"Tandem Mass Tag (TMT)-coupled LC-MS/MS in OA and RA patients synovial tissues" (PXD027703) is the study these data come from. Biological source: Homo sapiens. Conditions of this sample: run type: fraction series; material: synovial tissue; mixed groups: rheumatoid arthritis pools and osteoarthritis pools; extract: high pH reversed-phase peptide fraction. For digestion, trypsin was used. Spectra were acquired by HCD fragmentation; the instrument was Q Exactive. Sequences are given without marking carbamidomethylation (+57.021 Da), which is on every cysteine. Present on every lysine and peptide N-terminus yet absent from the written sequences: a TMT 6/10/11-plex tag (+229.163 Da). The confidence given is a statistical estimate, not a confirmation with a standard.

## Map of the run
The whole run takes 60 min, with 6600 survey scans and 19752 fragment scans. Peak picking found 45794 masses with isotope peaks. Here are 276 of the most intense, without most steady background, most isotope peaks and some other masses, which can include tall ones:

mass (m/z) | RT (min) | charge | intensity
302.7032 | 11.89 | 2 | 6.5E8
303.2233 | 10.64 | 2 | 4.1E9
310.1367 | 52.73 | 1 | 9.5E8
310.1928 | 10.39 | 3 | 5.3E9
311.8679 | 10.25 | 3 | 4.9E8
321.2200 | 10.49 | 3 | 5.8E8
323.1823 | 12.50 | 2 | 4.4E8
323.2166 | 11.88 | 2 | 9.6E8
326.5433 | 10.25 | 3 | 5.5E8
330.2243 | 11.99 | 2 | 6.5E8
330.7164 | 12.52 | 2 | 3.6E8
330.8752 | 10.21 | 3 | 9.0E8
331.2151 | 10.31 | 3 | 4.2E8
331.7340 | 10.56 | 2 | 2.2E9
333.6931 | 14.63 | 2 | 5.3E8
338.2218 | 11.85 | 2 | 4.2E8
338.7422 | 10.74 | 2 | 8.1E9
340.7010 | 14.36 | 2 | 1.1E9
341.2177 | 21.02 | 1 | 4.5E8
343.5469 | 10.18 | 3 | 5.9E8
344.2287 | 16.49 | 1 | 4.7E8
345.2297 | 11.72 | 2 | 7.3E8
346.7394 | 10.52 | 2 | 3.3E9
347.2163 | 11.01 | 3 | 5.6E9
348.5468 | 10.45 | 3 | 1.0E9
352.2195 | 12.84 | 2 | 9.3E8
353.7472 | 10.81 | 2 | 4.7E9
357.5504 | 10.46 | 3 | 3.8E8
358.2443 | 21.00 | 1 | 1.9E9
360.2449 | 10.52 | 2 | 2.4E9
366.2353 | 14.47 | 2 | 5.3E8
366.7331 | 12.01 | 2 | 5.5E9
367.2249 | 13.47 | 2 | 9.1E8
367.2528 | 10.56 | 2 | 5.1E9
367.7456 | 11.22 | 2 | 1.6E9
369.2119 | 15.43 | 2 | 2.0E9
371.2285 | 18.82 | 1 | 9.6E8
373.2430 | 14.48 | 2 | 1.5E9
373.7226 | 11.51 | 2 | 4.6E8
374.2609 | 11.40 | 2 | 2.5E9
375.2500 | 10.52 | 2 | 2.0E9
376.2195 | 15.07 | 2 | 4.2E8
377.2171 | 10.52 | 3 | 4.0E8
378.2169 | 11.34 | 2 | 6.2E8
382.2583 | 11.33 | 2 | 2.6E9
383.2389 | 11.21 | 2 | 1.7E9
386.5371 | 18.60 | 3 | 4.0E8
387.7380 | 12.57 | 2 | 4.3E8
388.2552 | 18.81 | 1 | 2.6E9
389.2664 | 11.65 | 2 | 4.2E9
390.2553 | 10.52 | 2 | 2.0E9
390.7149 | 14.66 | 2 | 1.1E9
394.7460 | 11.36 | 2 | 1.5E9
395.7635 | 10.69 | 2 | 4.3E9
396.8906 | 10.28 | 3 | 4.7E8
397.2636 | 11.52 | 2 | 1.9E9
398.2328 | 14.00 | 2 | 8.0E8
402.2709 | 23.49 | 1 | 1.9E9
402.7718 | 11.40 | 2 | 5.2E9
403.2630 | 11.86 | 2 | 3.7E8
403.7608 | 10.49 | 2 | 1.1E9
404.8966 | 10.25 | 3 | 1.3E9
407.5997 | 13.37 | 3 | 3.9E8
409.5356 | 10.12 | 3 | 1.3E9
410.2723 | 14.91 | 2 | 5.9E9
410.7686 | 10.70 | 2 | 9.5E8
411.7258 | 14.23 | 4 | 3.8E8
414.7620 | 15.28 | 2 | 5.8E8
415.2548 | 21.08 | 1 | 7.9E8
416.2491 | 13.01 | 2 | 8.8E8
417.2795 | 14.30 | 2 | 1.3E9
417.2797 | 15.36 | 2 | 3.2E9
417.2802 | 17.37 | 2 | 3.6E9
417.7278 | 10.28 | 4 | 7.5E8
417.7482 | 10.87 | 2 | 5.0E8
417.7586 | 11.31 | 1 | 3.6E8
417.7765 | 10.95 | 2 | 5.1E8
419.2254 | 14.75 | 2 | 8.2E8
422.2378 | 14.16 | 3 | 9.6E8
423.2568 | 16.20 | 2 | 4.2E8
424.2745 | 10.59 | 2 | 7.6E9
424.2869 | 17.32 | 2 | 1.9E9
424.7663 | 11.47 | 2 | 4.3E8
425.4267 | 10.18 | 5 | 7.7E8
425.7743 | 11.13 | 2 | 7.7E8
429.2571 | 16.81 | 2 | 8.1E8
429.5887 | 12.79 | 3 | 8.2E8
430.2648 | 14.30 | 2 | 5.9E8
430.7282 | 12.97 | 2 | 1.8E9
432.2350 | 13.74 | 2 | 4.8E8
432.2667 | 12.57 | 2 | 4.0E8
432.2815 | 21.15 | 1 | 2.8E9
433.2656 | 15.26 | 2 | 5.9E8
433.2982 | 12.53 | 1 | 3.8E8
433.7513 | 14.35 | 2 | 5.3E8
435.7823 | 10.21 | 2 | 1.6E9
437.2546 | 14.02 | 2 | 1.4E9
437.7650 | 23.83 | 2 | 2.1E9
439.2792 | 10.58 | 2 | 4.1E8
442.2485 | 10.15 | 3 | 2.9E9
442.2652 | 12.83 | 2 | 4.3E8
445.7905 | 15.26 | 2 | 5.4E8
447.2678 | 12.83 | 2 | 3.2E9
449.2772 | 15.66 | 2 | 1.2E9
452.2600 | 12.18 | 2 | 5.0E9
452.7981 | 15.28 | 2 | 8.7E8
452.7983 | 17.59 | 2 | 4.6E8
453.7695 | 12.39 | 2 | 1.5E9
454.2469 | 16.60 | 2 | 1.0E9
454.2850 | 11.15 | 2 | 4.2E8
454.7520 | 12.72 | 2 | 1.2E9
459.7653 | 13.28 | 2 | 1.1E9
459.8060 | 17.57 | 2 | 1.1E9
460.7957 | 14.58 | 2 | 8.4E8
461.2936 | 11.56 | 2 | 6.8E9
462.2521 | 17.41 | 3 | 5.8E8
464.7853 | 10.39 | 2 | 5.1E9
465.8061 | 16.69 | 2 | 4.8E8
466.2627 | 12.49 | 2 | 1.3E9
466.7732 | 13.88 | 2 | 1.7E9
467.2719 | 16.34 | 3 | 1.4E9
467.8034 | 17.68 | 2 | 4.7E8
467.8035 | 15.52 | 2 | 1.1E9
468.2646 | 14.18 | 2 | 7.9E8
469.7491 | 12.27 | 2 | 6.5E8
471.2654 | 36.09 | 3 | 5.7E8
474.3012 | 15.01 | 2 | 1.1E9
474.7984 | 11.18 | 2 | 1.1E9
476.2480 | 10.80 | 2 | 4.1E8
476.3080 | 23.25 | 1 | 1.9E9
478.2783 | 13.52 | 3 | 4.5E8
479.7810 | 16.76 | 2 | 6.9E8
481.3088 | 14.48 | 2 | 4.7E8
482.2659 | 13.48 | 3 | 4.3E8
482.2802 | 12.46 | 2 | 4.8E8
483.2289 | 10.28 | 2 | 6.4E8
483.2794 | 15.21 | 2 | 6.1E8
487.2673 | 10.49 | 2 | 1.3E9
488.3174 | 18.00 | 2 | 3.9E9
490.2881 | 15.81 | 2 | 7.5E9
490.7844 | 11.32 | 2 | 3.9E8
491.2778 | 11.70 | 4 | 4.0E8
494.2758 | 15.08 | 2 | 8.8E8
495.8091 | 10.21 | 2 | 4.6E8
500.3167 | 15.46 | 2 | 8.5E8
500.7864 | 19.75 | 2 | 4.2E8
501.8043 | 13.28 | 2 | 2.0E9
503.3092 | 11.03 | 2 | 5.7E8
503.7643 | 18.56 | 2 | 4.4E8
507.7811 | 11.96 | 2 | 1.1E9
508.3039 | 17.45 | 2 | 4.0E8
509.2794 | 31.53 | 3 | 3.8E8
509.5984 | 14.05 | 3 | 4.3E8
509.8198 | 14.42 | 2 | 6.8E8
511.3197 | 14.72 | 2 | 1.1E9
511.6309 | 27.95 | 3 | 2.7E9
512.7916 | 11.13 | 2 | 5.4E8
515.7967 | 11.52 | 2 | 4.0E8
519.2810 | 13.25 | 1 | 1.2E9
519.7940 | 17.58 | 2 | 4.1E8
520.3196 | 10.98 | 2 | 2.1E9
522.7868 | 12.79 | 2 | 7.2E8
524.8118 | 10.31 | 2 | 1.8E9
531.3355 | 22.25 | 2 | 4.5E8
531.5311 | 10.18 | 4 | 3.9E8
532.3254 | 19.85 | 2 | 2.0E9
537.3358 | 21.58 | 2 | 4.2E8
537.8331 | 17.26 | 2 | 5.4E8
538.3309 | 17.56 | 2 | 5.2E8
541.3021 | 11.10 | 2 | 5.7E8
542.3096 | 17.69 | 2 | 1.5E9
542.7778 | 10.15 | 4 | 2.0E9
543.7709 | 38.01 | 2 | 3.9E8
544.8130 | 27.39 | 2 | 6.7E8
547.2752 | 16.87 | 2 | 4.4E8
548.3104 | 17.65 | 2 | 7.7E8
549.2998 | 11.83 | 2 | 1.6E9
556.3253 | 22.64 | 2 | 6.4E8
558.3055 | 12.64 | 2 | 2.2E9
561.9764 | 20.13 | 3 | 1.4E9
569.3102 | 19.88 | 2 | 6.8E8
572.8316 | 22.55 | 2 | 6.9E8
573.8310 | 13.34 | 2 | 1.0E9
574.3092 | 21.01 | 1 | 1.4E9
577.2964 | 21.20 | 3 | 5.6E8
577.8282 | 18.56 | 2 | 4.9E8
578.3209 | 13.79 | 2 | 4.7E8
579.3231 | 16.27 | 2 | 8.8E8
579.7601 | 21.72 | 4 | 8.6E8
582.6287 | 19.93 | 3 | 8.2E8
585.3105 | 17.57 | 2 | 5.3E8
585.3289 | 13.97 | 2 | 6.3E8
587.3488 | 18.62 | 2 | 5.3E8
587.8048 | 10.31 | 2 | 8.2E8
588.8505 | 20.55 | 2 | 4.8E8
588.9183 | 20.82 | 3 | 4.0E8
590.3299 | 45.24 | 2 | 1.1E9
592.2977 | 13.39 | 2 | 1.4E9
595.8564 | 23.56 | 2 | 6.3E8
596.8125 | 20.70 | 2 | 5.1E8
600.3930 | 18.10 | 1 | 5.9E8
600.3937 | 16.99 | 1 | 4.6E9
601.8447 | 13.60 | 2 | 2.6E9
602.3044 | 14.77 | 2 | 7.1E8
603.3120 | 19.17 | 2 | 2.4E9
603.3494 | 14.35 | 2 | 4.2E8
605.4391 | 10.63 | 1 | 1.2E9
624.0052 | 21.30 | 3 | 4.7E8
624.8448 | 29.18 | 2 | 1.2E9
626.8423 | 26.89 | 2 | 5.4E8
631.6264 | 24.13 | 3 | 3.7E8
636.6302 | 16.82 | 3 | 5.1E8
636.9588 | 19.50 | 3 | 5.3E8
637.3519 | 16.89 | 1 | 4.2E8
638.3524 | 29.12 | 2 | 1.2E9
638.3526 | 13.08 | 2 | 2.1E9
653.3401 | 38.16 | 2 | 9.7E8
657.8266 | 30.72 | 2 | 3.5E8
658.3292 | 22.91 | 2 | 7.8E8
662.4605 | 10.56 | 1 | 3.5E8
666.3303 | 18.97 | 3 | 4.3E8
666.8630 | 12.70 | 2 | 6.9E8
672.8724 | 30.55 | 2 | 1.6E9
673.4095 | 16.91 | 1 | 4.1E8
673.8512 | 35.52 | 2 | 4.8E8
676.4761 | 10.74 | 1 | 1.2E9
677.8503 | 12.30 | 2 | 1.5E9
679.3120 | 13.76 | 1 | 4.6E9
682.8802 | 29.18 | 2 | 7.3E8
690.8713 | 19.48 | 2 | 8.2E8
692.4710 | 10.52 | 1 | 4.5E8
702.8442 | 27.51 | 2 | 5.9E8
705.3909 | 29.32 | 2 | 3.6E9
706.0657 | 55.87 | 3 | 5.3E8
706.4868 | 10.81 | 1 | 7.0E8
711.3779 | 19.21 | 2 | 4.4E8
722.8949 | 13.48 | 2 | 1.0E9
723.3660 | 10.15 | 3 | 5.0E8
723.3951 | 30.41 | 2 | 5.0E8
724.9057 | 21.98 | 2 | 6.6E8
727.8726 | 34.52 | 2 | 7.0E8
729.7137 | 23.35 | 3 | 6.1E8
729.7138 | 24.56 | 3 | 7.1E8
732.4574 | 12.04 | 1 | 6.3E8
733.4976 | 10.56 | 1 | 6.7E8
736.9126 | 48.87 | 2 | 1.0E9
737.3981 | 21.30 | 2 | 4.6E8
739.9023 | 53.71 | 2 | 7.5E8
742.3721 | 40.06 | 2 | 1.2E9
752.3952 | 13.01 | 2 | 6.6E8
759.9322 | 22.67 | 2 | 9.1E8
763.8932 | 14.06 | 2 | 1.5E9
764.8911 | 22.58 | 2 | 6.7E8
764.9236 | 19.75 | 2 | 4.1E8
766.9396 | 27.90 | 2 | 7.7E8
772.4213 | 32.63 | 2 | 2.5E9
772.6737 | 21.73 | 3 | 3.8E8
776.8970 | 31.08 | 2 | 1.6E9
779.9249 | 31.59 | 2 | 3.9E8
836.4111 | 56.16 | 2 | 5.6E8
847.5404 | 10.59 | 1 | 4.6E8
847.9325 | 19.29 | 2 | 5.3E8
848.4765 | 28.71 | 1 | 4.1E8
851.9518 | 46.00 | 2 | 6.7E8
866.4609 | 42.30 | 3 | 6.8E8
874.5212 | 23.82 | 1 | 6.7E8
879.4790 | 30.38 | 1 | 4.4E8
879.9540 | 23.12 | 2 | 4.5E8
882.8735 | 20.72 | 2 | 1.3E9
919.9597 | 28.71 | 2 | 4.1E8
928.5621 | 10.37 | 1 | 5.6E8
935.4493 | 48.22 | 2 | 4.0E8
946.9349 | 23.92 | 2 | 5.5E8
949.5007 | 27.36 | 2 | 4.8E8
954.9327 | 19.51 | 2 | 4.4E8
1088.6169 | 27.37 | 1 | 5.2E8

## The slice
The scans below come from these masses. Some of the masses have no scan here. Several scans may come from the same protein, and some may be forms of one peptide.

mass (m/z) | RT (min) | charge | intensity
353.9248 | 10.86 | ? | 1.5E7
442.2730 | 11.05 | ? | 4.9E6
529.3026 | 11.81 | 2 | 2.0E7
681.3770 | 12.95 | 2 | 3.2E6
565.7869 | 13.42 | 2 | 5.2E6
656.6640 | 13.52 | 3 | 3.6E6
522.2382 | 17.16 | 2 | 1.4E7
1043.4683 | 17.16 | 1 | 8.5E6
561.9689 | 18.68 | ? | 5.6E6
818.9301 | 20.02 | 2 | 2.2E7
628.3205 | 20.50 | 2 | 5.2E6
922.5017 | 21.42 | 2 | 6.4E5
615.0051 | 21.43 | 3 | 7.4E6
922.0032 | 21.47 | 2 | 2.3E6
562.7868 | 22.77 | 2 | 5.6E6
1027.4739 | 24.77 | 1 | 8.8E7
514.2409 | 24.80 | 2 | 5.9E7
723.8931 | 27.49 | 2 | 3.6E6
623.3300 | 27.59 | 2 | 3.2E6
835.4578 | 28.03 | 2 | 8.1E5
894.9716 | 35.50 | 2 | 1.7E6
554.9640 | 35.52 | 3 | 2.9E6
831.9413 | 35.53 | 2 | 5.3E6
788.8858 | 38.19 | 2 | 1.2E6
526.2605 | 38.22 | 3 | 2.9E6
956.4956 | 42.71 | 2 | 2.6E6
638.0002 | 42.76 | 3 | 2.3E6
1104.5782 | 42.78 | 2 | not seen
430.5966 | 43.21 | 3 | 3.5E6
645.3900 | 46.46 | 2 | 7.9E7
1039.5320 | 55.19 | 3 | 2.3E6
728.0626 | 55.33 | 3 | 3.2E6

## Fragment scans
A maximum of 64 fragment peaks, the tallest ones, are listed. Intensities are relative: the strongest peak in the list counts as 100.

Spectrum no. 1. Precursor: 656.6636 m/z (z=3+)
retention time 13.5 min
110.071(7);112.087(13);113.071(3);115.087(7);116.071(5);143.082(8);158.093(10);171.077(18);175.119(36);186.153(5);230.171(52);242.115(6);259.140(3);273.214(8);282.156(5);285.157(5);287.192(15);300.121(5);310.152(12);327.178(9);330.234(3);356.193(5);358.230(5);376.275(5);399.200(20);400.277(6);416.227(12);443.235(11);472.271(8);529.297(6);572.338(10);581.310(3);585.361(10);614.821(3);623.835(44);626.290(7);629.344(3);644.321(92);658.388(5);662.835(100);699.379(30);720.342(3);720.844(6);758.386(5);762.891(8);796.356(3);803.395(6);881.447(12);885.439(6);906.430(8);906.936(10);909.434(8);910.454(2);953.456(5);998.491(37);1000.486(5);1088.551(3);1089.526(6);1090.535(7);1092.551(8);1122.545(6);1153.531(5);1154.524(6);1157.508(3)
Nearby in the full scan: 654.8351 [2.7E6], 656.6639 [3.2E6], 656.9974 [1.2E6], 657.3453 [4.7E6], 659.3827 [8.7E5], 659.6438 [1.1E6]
Candidate sequences:
- GANGDP(ox)GRP(ox)GEP(ox)GLP(ox)GAR - 70%
Source protein: Collagen alpha-1(II) chain (COL2A1, P02458), if the peptide is right
Fragment ions:
- y1, 175.119
- y4, 416.227
- y7, 699.379
- y9, 885.439
- y10, 998.491
- y13++, 662.835
- b1, 287.192
- b2, 358.230
- b3, 472.271
- b4, 529.297
- b5, 644.321
- b13++, 720.342
- y1-NH3, 158.093
- y4-NH3, 399.200
- y6-NH3++, 285.157
- b10-H2O, 1122.545
- a2, 330.234
- int(P(ox)G-CO), 143.082
- int(P(ox)G), 171.077
- int(P(ox)GA), 242.115
- int(P(ox)GE), 300.121
- int(P(ox)GR), 327.178
- int(P(ox)GRP(ox)GE), 626.290
- Imm-R-NH3, 112.087
- cleaved tag, 230.171

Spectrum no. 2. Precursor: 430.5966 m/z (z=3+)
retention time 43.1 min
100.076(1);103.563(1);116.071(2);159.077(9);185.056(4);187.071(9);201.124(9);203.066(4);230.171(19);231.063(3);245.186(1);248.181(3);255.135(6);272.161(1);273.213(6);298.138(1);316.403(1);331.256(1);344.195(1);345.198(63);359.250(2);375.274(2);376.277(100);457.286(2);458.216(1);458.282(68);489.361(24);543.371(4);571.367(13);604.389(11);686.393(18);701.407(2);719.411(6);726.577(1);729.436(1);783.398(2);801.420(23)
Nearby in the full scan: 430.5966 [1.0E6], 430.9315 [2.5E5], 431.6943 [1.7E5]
Candidate sequences:
- DLIDDLK - 50%
- DLLDDLK - 50%
Source protein: Annexin A5 (ANXA5, P08758) (or a close relative)
Fragment ions (top candidate):
- y1, 376.277
- y2, 489.361
- y2++, 245.186
- y3, 604.389
- y4, 719.411
- b1, 345.198
- b2, 458.282
- b3, 571.367
- b4, 686.393
- b5, 801.420
- y1-NH3, 359.250
- y4-H2O, 701.407
- a3, 543.371
- int(DD-CO), 203.066
- int(DD), 231.063
- cleaved tag, 230.171

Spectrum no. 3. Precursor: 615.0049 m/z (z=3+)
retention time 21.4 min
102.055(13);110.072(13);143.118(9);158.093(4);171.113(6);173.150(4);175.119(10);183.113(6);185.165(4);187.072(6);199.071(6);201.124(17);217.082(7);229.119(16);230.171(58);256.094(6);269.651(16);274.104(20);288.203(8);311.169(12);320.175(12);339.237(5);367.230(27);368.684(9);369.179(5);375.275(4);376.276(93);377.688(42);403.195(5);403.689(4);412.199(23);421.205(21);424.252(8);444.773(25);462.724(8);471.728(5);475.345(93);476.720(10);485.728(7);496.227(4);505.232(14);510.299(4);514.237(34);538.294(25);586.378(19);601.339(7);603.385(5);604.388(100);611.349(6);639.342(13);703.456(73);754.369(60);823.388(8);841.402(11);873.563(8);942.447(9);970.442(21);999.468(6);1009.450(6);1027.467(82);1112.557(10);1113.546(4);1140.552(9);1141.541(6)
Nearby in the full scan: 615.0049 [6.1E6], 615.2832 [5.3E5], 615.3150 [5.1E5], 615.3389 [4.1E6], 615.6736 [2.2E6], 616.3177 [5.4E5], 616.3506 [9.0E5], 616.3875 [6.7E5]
Candidate sequences:
- HGNTDSEGIVEVK - 99%
Source protein: Complement factor I (CFI, P05156)
Fragment ions:
- y1, 376.276
- y2, 475.345
- y3, 604.388
- y4, 703.456
- y6, 873.563
- b1, 367.230
- b2, 424.252
- b3, 538.294
- b3++, 269.651
- b4, 639.342
- b4++, 320.175
- b5, 754.369
- b5++, 377.688
- b6, 841.402
- b6++, 421.205
- b7, 970.442
- b7++, 485.728
- b8, 1027.467
- b8++, 514.237
- b9, 1140.552
- y3-H2O, 586.378
- b4-H2O++, 311.169
- b5-H2O++, 368.684
- b5-NH3++, 369.179
- b6-H2O, 823.388
- b6-H2O++, 412.199
- b7-H2O++, 476.720
- b8-H2O, 1009.450
- b8-H2O++, 505.232
- a1, 339.237
- a3, 510.299
- a4, 611.349
- a7, 942.447
- a8, 999.468
- a9, 1112.557
- int(GI-CO), 143.118
- int(GI), 171.113
- int(EG), 187.072
- int(TD-H2O), 199.071
- int(VE-CO), 201.124
- int(TD), 217.082
- int(VE), 229.119
- int(SEG-H2O), 256.094
- int(SEG), 274.104
- Imm-E, 102.055
- Imm-H, 110.072
- cleaved tag, 230.171

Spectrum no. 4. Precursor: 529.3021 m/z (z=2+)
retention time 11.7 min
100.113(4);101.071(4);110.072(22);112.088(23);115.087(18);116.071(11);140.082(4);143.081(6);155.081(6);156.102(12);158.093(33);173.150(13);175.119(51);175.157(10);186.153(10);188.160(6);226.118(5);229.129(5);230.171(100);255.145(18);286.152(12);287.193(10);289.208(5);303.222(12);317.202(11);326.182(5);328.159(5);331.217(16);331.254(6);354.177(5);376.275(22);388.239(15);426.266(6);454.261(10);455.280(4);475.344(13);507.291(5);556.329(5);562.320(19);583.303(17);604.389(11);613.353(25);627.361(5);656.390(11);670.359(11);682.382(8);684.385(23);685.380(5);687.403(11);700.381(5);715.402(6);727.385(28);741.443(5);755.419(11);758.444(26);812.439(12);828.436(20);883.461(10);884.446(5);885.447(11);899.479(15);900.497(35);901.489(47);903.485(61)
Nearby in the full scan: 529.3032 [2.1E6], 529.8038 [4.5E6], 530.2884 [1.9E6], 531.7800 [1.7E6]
Candidate sequences:
- TGPAGAAGAR - 99%
Source protein: Collagen alpha-1(II) chain (COL2A1, P02458)
Fragment ions:
- y1, 175.119
- y8, 670.359
- y9, 727.385
- b1, 331.217
- b2, 388.239
- b4, 556.329
- b5, 613.353
- b6, 684.385
- b7, 755.419
- b8, 812.439
- y1-NH3, 158.093
- y2-NH3, 229.129
- y3-NH3, 286.152
- a1, 303.222
- a6, 656.390
- int(GPA), 226.118
- Imm-R-NH3, 112.088
- cleaved tag, 230.171

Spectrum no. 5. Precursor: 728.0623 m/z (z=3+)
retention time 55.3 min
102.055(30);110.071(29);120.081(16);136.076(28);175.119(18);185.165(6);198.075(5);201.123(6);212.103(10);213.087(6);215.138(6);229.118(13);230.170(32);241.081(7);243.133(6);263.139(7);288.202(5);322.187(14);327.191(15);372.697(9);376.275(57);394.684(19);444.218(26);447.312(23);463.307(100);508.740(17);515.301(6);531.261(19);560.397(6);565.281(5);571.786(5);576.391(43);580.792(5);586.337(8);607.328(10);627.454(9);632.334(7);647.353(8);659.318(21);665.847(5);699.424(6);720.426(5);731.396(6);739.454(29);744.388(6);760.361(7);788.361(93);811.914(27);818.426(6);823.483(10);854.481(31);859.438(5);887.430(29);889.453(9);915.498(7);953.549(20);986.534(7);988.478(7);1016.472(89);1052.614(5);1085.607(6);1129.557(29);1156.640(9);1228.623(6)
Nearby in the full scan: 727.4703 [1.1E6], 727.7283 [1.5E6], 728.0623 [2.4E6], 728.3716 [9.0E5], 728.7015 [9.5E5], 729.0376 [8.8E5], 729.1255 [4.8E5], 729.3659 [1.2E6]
Candidate sequences:
- GEDQEVELVVDYISK at M+1 - 99%
Source protein: Mitochondrial 10-formyltetrahydrofolate dehydrogenase (ALDH1L2, Q3SY69)
Fragment ions:
- y1, 376.275
- y2, 463.307
- y3, 576.391
- y4, 739.454
- y5, 854.481
- y6, 953.549
- y7, 1052.614
- y14+++, 632.334
- b3, 531.261
- b4, 659.318
- b5, 788.361
- b6, 887.430
- b7, 1016.472
- b8, 1129.557
- b9, 1228.623
- a6, 859.438
- a7, 988.478
- int(IS), 201.123
- int(EL-CO), 215.138
- int(EV), 229.118
- int(EL), 243.133
- Imm-E, 102.055
- Imm-Y, 136.076
- cleaved tag, 230.170

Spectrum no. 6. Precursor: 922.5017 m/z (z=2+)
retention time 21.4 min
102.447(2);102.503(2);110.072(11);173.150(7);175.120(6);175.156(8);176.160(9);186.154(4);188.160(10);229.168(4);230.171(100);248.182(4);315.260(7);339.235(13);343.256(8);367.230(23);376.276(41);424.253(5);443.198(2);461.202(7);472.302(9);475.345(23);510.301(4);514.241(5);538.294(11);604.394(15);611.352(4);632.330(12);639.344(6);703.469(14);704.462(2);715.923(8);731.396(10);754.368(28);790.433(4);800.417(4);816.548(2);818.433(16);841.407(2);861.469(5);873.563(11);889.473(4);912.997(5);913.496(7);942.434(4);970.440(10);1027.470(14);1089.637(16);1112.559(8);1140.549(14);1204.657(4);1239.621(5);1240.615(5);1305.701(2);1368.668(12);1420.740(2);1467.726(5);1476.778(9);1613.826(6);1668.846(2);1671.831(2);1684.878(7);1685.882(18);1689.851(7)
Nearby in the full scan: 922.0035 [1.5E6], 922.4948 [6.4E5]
Candidate sequences:
- HGNTDSEGIVEVK at M+1 - 99%
Source protein: Complement factor I (CFI, P05156)
Fragment ions:
- y1, 376.276
- y2, 475.345
- y3, 604.394
- y4, 703.469
- y5, 816.548
- y6, 873.563
- y8, 1089.637
- y9, 1204.657
- y10, 1305.701
- y12, 1476.778
- b1, 367.230
- b2, 424.253
- b3, 538.294
- b4, 639.344
- b5, 754.368
- b6, 841.407
- b7, 970.440
- b8, 1027.470
- b8++, 514.241
- b9, 1140.549
- b10, 1239.621
- b11, 1368.668
- b12, 1467.726
- a1, 339.235
- a3, 510.301
- a4, 611.352
- a9, 1112.559
- parent-H2O++, 912.997
- parent-NH3++, 913.496
- Imm-H, 110.072
- cleaved tag, 230.171
- b10 M+1, 1240.615

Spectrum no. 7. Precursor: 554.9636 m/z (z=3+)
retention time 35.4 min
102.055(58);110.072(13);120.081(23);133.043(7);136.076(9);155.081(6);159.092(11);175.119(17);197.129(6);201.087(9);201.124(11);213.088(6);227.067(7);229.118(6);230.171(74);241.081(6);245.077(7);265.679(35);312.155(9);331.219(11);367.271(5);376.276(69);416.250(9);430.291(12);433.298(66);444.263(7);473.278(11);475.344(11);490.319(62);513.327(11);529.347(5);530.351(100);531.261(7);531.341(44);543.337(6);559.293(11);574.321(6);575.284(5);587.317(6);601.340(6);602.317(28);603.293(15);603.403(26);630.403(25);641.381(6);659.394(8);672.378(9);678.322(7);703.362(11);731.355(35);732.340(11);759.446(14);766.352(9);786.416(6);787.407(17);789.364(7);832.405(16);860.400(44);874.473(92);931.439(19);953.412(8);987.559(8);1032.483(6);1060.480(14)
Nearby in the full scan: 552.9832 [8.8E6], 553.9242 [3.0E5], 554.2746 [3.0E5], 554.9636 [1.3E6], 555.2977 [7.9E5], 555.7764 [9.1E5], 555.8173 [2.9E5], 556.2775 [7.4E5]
Candidate sequences:
- WGEEEAELNK - 99%
Source protein: Cysteine--tRNA ligase, cytoplasmic (CARS1, P49589)
Fragment ions:
- y1, 376.276
- y2, 490.319
- y3, 603.403
- b1, 416.250
- b3, 602.317
- b4, 731.355
- b5, 860.400
- b6, 931.439
- b7, 1060.480
- a3, 574.321
- a4, 703.362
- a5, 832.405
- a7, 1032.483
- Imm-E, 102.055
- Imm-W, 159.092
- cleaved tag, 230.171

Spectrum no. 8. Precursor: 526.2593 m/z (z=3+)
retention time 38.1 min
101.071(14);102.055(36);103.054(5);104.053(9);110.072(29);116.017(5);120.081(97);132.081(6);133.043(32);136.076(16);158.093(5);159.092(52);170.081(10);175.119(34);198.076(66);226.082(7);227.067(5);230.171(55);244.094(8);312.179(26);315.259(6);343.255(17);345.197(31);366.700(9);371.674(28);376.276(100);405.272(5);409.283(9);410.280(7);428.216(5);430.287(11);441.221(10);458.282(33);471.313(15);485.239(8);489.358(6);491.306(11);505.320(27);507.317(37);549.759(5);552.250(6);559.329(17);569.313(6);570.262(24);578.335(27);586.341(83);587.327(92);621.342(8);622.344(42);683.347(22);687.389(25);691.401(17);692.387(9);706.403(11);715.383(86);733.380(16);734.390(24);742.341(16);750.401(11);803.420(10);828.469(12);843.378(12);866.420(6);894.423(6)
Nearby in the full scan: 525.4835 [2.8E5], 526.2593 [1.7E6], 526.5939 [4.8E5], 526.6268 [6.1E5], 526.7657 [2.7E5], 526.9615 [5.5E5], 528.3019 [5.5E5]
Candidate sequences:
- DLEFCLEEHR - 99%
Source protein: Liprin-beta-1 (PPFIBP1, Q86W92)
Fragment ions:
- y1, 175.119
- y2, 312.179
- y3, 441.221
- y4, 570.262
- y5, 683.347
- y6, 843.378
- b1, 345.197
- b2, 458.282
- b3, 587.327
- b4, 734.390
- b5, 894.423
- y1-NH3, 158.093
- y4-H2O, 552.250
- b3-H2O, 569.313
- a2, 430.287
- a3, 559.329
- a4, 706.403
- Imm-E, 102.055
- Imm-H, 110.072
- Imm-F, 120.081
- Imm-C(cam), 133.043
- cleaved tag, 230.171

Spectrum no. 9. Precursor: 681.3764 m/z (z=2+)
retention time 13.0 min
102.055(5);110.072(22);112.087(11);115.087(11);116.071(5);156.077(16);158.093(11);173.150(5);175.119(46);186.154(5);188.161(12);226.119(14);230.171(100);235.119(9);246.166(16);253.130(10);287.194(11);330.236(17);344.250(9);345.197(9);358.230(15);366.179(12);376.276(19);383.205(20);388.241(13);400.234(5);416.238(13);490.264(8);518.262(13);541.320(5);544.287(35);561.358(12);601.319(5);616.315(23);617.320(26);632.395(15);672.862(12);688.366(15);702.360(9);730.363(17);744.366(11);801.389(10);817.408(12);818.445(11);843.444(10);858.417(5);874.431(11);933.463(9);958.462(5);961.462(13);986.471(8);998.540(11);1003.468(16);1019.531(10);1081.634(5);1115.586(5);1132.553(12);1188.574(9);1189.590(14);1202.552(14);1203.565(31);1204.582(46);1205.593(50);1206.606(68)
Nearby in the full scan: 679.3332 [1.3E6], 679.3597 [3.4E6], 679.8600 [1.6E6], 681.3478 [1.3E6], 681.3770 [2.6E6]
Candidate sequences:
- GEQGEAGQK - 99%
Source protein: Collagen alpha-1(II) chain (COL2A1, P02458)
Fragment ions:
- y1, 376.276
- y3, 561.358
- y4, 632.395
- y6, 818.445
- b1, 287.194
- b2, 416.238
- b3, 544.287
- b4, 601.319
- b5, 730.363
- b6, 801.389
- b7, 858.417
- b8, 986.471
- a2, 388.241
- a5, 702.360
- parent-NH3++, 672.862
- Imm-E, 102.055
- cleaved tag, 230.171
Likely co-fragmented peptide: QCVAEGSPQR [z=2] - y1 175.119, y3 400.234, b2 518.262, b4 688.366, y7 744.366, b5 817.408, b6 874.431, b7 961.462, y9 1003.468

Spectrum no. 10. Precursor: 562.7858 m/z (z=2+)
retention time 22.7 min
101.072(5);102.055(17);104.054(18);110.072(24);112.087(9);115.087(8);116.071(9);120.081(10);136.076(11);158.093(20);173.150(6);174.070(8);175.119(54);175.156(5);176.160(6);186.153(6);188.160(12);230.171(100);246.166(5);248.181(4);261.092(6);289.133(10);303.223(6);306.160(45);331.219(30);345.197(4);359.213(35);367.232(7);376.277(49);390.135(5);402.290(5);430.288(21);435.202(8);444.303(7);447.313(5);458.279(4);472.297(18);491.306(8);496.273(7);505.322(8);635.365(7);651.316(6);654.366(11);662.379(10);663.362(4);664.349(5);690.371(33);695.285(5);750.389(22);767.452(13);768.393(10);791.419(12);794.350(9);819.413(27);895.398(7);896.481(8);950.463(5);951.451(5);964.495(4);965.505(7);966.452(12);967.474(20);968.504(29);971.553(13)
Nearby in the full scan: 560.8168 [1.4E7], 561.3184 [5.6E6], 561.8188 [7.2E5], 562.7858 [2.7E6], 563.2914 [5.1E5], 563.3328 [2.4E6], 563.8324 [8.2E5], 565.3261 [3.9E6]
Candidate sequences:
- TVMEEMR - 98%
Source protein: Cysteine--tRNA ligase, cytoplasmic (CARS1, P49589)
Fragment ions:
- y1, 175.119
- y2, 306.160
- y3, 435.202
- y5, 695.285
- y6, 794.350
- b1, 331.219
- b2, 430.288
- b4, 690.371
- b5, 819.413
- b6, 950.463
- y1-NH3, 158.093
- y2-NH3, 289.133
- a1, 303.223
- a2, 402.290
- a4, 662.379
- a5, 791.419
- int(MEE), 390.135
- Imm-E, 102.055
- Imm-M, 104.054
- Imm-R-NH3, 112.087
- cleaved tag, 230.171

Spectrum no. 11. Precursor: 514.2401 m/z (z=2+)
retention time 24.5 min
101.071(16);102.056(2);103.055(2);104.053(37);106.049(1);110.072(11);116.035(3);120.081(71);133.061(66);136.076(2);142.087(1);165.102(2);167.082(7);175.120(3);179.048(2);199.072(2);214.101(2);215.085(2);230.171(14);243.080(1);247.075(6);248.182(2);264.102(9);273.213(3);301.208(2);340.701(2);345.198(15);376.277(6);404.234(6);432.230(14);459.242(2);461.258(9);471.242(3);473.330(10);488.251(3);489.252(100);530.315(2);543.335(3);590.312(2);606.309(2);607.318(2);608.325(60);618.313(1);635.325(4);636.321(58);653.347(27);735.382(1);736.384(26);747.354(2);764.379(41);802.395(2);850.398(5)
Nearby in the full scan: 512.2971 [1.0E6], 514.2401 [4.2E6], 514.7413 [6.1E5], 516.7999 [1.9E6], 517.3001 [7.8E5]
Candidate sequences:
- DSGFQMN - 99%
Source protein: Serotransferrin (TF, P02787)
Fragment ions:
- y1, 133.061
- y2, 264.102
- b1, 345.198
- b2, 432.230
- b3, 489.252
- b4, 636.321
- b5, 764.379
- y1-NH3, 116.035
- y2-NH3, 247.075
- b3-H2O, 471.242
- b4-H2O, 618.313
- b5-NH3, 747.354
- a2, 404.234
- a3, 461.258
- a4, 608.325
- a5, 736.384
- Imm-Q, 101.071
- Imm-M, 104.053
- Imm-F, 120.081
- cleaved tag, 230.171

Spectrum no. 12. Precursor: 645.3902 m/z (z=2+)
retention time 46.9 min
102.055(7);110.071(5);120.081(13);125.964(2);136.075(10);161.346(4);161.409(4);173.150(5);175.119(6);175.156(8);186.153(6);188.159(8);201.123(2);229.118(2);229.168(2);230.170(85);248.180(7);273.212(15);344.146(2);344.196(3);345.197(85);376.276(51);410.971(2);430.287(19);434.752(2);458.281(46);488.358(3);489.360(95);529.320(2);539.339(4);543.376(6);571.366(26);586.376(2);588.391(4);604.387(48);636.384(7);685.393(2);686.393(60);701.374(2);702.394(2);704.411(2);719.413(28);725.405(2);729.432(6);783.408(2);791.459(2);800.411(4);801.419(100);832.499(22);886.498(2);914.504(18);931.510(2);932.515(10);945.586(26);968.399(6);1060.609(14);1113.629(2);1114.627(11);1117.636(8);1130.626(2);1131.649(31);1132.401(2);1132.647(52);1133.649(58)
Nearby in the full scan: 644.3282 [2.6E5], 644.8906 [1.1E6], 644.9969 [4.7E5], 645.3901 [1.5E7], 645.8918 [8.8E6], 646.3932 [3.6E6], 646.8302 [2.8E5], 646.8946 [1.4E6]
Candidate sequences:
- DLIDDLK - 50%
- DLLDDLK - 50%
Source protein: Annexin A5 (ANXA5, P08758) (or a close relative)
Fragment ions (top candidate):
- y1, 376.276
- y2, 489.360
- y3, 604.387
- y4, 719.413
- y5, 832.499
- y6, 945.586
- b1, 345.197
- b2, 458.281
- b3, 571.366
- b4, 686.393
- b5, 801.419
- b6, 914.504
- y3-H2O, 586.376
- y4-NH3, 702.394
- b5-H2O, 783.408
- a2, 430.287
- a3, 543.376
- parent-H2O++, 636.384
- int(ID-CO), 201.123
- int(ID), 229.118
- int(IDD), 344.146
- cleaved tag, 230.170

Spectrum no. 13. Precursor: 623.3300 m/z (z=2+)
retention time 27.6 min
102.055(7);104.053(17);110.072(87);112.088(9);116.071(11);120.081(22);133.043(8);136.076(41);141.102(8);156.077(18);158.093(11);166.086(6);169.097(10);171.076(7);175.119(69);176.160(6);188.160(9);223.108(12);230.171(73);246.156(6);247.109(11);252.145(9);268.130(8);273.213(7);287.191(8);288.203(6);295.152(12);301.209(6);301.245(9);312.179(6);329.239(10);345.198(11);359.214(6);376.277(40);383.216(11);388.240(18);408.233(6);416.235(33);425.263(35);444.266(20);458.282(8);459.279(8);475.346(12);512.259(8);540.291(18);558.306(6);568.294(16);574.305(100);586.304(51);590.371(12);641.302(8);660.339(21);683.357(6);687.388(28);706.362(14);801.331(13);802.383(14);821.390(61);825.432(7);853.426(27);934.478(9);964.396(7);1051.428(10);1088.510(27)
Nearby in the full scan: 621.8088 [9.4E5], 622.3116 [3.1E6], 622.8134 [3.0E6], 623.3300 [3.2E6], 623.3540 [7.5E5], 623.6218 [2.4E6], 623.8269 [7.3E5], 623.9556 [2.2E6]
Candidate sequences:
- VDFDDIHR - 90%
Source protein: Troponin T, slow skeletal muscle (TNNT1, P13805) (or a close relative)
Fragment ions:
- y1, 175.119
- y2, 312.179
- y3, 425.263
- y4, 540.291
- y6, 802.383
- b1, 329.239
- b2, 444.266
- b4, 706.362
- b5, 821.390
- b6, 934.478
- y1-NH3, 158.093
- y2-NH3, 295.152
- y3-NH3, 408.233
- a1, 301.245
- Imm-H, 110.072
- Imm-R-NH3, 112.088
- Imm-F, 120.081
- cleaved tag, 230.171
Likely co-fragmented peptide: ASADLMSYCEEHAR [z=3] - y2 246.156, y3 383.216, b2 388.240, b3 459.279, y4 512.259, b4 574.305, y5 641.302, b5 687.388, y6 801.331, y7 964.396, y8 1051.428

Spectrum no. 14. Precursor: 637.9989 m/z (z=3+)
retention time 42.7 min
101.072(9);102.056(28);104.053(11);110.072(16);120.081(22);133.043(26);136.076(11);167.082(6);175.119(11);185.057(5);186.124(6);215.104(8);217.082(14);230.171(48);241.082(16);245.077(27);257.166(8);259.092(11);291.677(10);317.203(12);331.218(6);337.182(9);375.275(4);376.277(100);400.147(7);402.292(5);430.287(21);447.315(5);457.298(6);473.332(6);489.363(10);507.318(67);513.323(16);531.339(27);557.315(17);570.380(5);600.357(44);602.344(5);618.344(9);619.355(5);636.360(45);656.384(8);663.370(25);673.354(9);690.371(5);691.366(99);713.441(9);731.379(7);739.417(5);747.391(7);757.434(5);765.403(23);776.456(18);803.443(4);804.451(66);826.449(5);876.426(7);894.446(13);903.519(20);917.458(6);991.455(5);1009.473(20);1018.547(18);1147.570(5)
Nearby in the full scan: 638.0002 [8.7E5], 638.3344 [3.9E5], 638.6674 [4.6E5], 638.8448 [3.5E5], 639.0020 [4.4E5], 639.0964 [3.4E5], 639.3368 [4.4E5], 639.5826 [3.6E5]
Candidate sequences:
- SITCLVDEEEMK - 99%
Source protein: Inter-alpha-trypsin inhibitor heavy chain H1 (ITIH1, P19827)
Fragment ions:
- y1, 376.277
- y2, 507.318
- y3, 636.360
- y4, 765.403
- y5, 894.446
- y6, 1009.473
- b1, 317.203
- b2, 430.287
- b3, 531.339
- b4, 691.366
- b5, 804.451
- b6, 903.519
- b7, 1018.547
- y3-H2O, 618.344
- y4-H2O, 747.391
- y6-H2O, 991.455
- b3-H2O, 513.323
- b4-H2O, 673.354
- a2, 402.292
- a4, 663.370
- a5, 776.456
- int(VD), 215.104
- int(DE-CO), 217.082
- int(EE-H2O), 241.082
- int(DE), 245.077
- int(EE), 259.092
- Imm-E, 102.056
- Imm-M, 104.053
- Imm-C(cam), 133.043
- cleaved tag, 230.171

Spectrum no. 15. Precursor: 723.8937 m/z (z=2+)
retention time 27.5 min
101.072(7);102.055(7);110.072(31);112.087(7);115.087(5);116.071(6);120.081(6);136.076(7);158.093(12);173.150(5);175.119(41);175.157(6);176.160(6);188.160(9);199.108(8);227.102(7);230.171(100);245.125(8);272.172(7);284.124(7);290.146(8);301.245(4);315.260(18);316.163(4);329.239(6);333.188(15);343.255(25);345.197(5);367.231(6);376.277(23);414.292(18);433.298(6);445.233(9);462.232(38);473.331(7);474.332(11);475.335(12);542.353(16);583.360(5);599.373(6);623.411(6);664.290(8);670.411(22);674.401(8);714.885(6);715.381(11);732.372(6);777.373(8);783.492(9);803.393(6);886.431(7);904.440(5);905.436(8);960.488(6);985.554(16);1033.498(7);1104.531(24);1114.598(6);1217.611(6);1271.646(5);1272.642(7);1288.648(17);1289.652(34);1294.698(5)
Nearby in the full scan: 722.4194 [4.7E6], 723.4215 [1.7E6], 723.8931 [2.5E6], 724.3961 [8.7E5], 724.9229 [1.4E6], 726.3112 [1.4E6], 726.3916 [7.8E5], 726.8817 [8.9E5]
Candidate sequences:
- LAQQISDEASR - 99%
Source protein: Ubiquitin carboxyl-terminal hydrolase 9X (USP9X, Q93008)
Fragment ions:
- y1, 175.119
- y3, 333.188
- y4, 462.232
- y6, 664.290
- y7, 777.373
- y8, 905.436
- y9, 1033.498
- y10, 1104.531
- b1, 343.255
- b2, 414.292
- b3, 542.353
- b4, 670.411
- b5, 783.492
- b7, 985.554
- b8, 1114.598
- y1-NH3, 158.093
- y2-NH3, 245.125
- y3-NH3, 316.163
- a1, 315.260
- parent-H2O++, 714.885
- parent-NH3++, 715.381
- Imm-Q, 101.072
- Imm-E, 102.055
- Imm-R-NH3, 112.087
- cleaved tag, 230.171

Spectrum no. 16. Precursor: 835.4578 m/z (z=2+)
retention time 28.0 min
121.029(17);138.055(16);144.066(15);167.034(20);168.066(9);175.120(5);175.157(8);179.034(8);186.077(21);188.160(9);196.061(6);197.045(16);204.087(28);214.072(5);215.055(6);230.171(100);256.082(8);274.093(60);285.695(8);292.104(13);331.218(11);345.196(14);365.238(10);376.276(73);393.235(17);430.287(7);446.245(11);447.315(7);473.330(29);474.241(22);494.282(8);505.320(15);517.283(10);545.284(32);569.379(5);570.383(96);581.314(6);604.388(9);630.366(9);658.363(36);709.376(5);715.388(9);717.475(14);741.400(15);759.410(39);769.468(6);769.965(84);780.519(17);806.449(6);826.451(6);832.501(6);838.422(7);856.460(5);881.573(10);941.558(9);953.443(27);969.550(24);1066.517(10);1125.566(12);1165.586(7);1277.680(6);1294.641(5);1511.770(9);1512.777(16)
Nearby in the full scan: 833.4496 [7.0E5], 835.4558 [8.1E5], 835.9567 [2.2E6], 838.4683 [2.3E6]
Candidate sequences:
- YTSQEDLVEK - 99%
Source protein: Complement factor I (CFI, P05156)
Fragment ions:
- y1, 376.276
- y2, 505.320
- y3, 604.388
- y4, 717.475
- y5, 832.501
- y9, 1277.680
- b1, 393.235
- b2, 494.282
- b3, 581.314
- b4, 709.376
- b5, 838.422
- b6, 953.443
- b7, 1066.517
- b8, 1165.586
- b9, 1294.641
- a1, 365.238
- parent-H2O++, 826.451
- cleaved tag, 230.171

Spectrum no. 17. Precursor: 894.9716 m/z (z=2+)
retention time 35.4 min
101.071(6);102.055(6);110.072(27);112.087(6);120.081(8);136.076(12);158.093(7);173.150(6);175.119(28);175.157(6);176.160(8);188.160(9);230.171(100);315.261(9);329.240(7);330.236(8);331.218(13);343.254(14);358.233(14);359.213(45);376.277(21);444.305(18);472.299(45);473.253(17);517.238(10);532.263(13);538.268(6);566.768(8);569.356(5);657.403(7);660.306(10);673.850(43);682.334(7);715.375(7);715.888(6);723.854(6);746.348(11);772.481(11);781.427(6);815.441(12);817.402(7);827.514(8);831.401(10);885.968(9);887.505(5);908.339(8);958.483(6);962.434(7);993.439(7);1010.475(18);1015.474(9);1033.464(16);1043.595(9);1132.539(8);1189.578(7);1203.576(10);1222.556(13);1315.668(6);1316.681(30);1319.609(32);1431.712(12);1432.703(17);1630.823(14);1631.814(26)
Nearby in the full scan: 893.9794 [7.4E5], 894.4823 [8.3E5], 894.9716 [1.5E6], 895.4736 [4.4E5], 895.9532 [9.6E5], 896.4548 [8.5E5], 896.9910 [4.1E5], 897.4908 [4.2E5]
Candidate sequences:
- QDGSESEAVAVALAGR - 99%
Source protein: Rho GTPase-activating protein 45 (ARHGAP45, Q92619)
Fragment ions:
- y1, 175.119
- y7, 657.403
- y9, 827.514
- y11, 1043.595
- y14, 1316.681
- y15, 1431.712
- b1, 358.233
- b2, 473.253
- b5, 746.348
- b7, 962.434
- b8, 1033.464
- b9, 1132.539
- b10, 1203.576
- y1-NH3, 158.093
- a1, 330.236
- parent-H2O++, 885.968
- Imm-Q, 101.071
- Imm-E, 102.055
- Imm-R-NH3, 112.087
- cleaved tag, 230.171
- y15 M+1, 1432.703

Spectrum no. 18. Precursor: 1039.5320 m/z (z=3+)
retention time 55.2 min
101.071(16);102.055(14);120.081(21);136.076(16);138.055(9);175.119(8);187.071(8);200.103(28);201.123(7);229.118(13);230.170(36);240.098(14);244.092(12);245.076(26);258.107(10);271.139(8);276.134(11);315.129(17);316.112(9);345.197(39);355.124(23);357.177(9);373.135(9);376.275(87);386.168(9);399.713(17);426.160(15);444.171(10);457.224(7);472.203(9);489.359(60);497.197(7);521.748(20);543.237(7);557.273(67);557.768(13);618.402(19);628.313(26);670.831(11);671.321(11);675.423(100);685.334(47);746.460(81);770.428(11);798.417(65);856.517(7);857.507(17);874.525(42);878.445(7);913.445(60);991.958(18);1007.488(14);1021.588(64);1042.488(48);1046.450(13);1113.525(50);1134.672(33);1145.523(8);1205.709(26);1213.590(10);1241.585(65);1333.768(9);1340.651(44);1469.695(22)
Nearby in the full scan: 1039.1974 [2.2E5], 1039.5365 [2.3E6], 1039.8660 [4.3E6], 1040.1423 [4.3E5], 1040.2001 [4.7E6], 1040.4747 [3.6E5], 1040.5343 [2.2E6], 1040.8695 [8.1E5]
Candidate sequences:
- DPDAGIDEAQVEQDAQALFQAGELK - 99%
Source protein: Annexin A5 (ANXA5, P08758)
Fragment ions:
- y1, 376.275
- y2, 489.359
- y3, 618.402
- y4, 675.423
- y5, 746.460
- y6, 874.525
- y7, 1021.588
- y8, 1134.672
- y9, 1205.709
- y10, 1333.768
- b1, 345.197
- b3, 557.273
- b4, 628.313
- b5, 685.334
- b6, 798.417
- b7, 913.445
- b8, 1042.488
- b9, 1113.525
- b10, 1241.585
- b11, 1340.651
- b12, 1469.695
- a6, 770.428
- a10, 1213.590
- int(DA), 187.071
- int(AQ), 200.103
- int(ID-CO), 201.123
- int(ID), 229.118
- int(EQ-H2O), 240.098
- int(QD), 244.092
- int(DE), 245.076
- int(EQ), 258.107
- int(AQA), 271.139
- int(FQ), 276.134
- int(QDA), 315.129
- int(DEA), 316.112
- int(EQD-H2O), 355.124
- int(QVE), 357.177
- int(EQD), 373.135
- int(DAQA), 386.168
- int(DEAQ), 444.171
- int(VEQD), 472.203
- Imm-Q, 101.071
- Imm-E, 102.055
- Imm-F, 120.081
- cleaved tag, 230.170

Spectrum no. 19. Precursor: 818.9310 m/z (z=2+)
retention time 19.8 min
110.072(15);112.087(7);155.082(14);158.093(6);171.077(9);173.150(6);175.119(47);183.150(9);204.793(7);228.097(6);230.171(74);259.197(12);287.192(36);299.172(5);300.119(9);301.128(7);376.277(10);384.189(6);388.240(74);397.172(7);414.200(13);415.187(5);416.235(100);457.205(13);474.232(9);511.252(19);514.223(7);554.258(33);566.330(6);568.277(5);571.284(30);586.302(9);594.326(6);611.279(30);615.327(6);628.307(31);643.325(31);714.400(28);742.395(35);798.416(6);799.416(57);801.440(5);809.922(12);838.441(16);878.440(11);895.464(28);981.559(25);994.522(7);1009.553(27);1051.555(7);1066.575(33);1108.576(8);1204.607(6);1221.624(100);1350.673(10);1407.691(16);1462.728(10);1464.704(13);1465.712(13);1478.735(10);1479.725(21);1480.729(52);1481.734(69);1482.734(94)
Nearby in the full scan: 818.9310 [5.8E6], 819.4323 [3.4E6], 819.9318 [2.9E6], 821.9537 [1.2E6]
Candidate sequences:
- GEP(ox)GGVGPIGPP(ox)GER - 75%
Source protein: Collagen alpha-1(II) chain (COL2A1, P02458), if the peptide is right
Fragment ions:
- y1, 175.119
- y4, 474.232
- y5, 571.284
- y6, 628.307
- y8, 838.441
- y9, 895.464
- y11, 1051.555
- y12, 1108.576
- y13, 1221.624
- y14, 1350.673
- b1, 287.192
- b2, 416.235
- b4, 586.302
- b5, 643.325
- b6, 742.395
- b7, 799.416
- b9, 1009.553
- b10, 1066.575
- b14, 1462.728
- y1-NH3, 158.093
- y4-NH3, 457.205
- y5-NH3, 554.258
- y6-NH3, 611.279
- y13-NH3, 1204.607
- a1, 259.197
- a2, 388.240
- a5, 615.327
- a6, 714.400
- a9, 981.559
- parent-H2O++, 809.922
- int(GP), 155.082
- int(P(ox)G), 171.077
- int(P(ox)GG), 228.097
- int(EP(ox)G), 300.119
- int(P(ox)GGVG), 384.189
- int(PP(ox)GE), 397.172
- Imm-R-NH3, 112.087
- cleaved tag, 230.171

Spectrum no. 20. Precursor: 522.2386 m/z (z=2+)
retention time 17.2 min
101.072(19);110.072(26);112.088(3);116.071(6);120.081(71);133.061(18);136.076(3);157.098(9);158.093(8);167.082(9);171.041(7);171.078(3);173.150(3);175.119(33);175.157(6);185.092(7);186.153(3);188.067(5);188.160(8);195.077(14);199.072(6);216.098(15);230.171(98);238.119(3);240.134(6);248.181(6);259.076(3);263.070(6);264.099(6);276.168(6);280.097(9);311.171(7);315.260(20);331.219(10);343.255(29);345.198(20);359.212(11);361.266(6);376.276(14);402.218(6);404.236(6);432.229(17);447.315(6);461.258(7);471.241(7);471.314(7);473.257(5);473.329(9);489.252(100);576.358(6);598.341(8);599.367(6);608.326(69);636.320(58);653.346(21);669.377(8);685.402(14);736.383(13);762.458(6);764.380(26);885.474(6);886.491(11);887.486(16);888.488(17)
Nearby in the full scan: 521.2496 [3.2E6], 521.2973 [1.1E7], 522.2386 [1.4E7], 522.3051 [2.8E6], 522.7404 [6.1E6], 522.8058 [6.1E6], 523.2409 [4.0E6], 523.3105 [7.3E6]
Relative to scan 11, this peptide measures about 16.00 Da heavier. The peaks in common include scan 11's b1, b2, b3, b4, b5 and y1. Moved by the same mass: scan 11's y2 to 280.097.
Candidate sequences:
- DSGFQM(ox)N - 99%
Source protein: Serotransferrin (TF, P02787)
Fragment ions:
- y1, 133.061
- y2, 280.097
- b1, 345.198
- b2, 432.229
- b3, 489.252
- b4, 636.320
- b5, 764.380
- y2-CH4SO, 216.098
- y2-NH3, 263.070
- b3-H2O, 471.241
- a2, 404.236
- a3, 461.258
- a4, 608.326
- a5, 736.383
- Imm-Q, 101.072
- Imm-F, 120.081
- cleaved tag, 230.171

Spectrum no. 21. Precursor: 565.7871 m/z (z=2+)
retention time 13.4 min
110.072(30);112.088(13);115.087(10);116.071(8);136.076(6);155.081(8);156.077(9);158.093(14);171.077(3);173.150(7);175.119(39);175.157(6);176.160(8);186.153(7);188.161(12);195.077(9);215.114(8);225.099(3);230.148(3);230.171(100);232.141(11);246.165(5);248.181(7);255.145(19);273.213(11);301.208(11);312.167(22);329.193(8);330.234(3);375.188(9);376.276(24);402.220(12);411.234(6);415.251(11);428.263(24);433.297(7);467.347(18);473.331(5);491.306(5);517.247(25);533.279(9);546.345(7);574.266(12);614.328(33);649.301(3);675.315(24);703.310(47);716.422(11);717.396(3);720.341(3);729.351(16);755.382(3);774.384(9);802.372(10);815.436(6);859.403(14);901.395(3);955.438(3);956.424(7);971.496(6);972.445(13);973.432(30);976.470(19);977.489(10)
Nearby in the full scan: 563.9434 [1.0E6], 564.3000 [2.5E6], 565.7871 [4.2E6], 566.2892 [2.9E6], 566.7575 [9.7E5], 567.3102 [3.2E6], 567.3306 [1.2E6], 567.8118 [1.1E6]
Candidate sequences:
- GDDGEVGPR - 99%
Source protein: Collagen alpha-1(V) chain (COL5A1, P20908)
Fragment ions:
- y1, 175.119
- y3, 329.193
- y4, 428.263
- y6, 614.328
- y7, 729.351
- b2, 402.220
- b3, 517.247
- b4, 574.266
- b5, 703.310
- b6, 802.372
- b7, 859.403
- y1-NH3, 158.093
- y2-NH3, 255.145
- y3-NH3, 312.167
- y4-NH3, 411.234
- a5, 675.315
- a6, 774.384
- Imm-R-NH3, 112.088
- cleaved tag, 230.171

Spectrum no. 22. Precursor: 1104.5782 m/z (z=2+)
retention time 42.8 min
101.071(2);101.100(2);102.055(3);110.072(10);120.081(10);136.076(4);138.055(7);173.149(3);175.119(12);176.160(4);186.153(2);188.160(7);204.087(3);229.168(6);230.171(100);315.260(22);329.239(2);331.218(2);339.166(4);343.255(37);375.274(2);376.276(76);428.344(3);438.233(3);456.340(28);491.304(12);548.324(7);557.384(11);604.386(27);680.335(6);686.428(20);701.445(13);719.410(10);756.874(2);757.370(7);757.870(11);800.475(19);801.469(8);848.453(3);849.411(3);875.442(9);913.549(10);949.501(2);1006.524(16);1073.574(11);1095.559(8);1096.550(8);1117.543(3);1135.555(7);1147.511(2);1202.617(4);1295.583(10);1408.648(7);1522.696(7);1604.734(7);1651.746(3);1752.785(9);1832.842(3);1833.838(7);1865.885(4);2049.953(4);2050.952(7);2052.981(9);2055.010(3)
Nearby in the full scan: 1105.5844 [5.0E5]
Candidate sequences:
- ILTENLCEGTEDLDK - 99%
Source protein: Intermembrane lipid transfer protein VPS13C (VPS13C, Q709C8)
Fragment ions:
- y1, 376.276
- y2, 491.304
- y3, 604.386
- y4, 719.410
- y5, 848.453
- y6, 949.501
- y7, 1006.524
- y8, 1135.555
- y9, 1295.583
- y11, 1522.696
- y12, 1651.746
- y13, 1752.785
- y14, 1865.885
- b1, 343.255
- b2, 456.340
- b3, 557.384
- b4, 686.428
- b5, 800.475
- b6, 913.549
- b7, 1073.574
- b8, 1202.617
- y8-H2O, 1117.543
- a1, 315.260
- a2, 428.344
- parent-H2O++, 1095.559
- Imm-E, 102.055
- cleaved tag, 230.171

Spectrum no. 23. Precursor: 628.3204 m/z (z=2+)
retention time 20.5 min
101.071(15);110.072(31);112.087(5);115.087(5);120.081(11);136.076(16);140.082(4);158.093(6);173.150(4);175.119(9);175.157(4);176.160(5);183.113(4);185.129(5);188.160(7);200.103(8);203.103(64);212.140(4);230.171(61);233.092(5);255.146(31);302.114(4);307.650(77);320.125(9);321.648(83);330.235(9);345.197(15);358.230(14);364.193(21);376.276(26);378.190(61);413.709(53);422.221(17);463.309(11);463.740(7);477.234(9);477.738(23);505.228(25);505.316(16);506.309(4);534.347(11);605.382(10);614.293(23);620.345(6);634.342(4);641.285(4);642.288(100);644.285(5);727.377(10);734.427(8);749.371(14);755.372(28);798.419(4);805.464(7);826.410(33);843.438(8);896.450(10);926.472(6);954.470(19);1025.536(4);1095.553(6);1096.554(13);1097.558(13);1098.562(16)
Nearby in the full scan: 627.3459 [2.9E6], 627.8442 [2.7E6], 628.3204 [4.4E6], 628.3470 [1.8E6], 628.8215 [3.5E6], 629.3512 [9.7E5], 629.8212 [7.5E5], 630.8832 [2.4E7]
Candidate sequences:
- DCHLAQVPS - 99%
Source protein: Serotransferrin (TF, P02787)
Fragment ions:
- y2, 203.103
- b1, 345.197
- b2, 505.228
- b3, 642.288
- b4, 755.372
- b4++, 378.190
- b5, 826.410
- b5++, 413.709
- b6, 954.470
- b6++, 477.738
- a2, 477.234
- a3, 614.293
- a4, 727.377
- a5, 798.419
- a6, 926.472
- int(LA), 185.129
- int(AQ), 200.103
- Imm-Q, 101.071
- Imm-H, 110.072
- cleaved tag, 230.171

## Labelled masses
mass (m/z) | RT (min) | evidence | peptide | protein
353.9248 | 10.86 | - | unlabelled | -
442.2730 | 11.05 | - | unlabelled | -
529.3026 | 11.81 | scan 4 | TGPAGAAGAR | COL2A1
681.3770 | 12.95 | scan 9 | GEQGEAGQK | COL2A1
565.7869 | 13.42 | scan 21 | GDDGEVGPR | COL5A1
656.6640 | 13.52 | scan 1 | GANGDP(ox)GRP(ox)GEP(ox)GLP(ox)GAR (uncertain) | COL2A1, if the peptide is right
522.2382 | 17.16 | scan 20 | DSGFQM(ox)N | TF
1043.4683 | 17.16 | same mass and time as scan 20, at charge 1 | DSGFQM(ox)N | TF
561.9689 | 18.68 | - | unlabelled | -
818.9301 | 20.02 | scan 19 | GEP(ox)GGVGPIGPP(ox)GER (uncertain) | COL2A1, if the peptide is right
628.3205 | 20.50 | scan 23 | DCHLAQVPS | TF
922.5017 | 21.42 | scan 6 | HGNTDSEGIVEVK at M+1 | CFI
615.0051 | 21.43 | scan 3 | HGNTDSEGIVEVK | CFI
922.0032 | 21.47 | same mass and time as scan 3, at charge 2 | HGNTDSEGIVEVK | CFI
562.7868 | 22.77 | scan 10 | TVMEEMR | CARS1
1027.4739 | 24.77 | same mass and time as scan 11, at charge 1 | DSGFQMN | TF
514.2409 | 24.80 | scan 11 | DSGFQMN | TF
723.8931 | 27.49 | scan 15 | LAQQISDEASR | USP9X
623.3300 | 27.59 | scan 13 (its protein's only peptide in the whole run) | VDFDDIHR | TNNT1 (or a close relative) (rests on one peptide)
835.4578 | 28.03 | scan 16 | YTSQEDLVEK | CFI
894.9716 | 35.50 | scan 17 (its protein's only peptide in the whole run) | QDGSESEAVAVALAGR | ARHGAP45 (rests on one peptide)
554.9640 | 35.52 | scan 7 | WGEEEAELNK | CARS1
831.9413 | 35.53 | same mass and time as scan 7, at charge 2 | WGEEEAELNK | CARS1
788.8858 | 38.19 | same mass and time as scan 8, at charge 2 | DLEFCLEEHR | PPFIBP1
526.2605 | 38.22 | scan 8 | DLEFCLEEHR | PPFIBP1
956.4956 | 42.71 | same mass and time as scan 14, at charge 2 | SITCLVDEEEMK | ITIH1
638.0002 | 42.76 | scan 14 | SITCLVDEEEMK | ITIH1
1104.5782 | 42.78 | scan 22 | ILTENLCEGTEDLDK | VPS13C
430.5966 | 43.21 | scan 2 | DLIDDLK (I or L uncertain) | ANXA5 (or a close relative)
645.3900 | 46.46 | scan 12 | DLIDDLK (I or L uncertain) | ANXA5 (or a close relative)
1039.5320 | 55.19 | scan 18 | DPDAGIDEAQVEQDAQALFQAGELK | ANXA5
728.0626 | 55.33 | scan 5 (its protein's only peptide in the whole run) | GEDQEVELVVDYISK at M+1 | ALDH1L2 (rests on one peptide)

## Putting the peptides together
- Scans 2, 12 and 18: 2 peptides of Annexin A5 (ANXA5, P08758). These scans cover residues 64-70 and 162-186 of its 320 residues. 1 of the peptides could also come from a close relative.
- Scans 3, 6 and 16: 2 peptides of Complement factor I (CFI, P05156). These scans cover residues 22-31 and 118-130 of its 583 residues.
- Scans 4 and 9: 2 peptides of Collagen alpha-1(II) chain (COL2A1, P02458). These scans cover residues 335-344 and 849-857 of its 1487 residues. Scans 1 and 19 may belong here too.
- Scans 7 and 10: 2 peptides of Cysteine--tRNA ligase, cytoplasmic (CARS1, P49589). These scans cover residues 483-492 and 513-519 of its 748 residues.
- Scans 11, 20 and 23: 2 peptides of Serotransferrin (TF, P02787). These scans cover residues 123-129 and 259-267 of its 698 residues.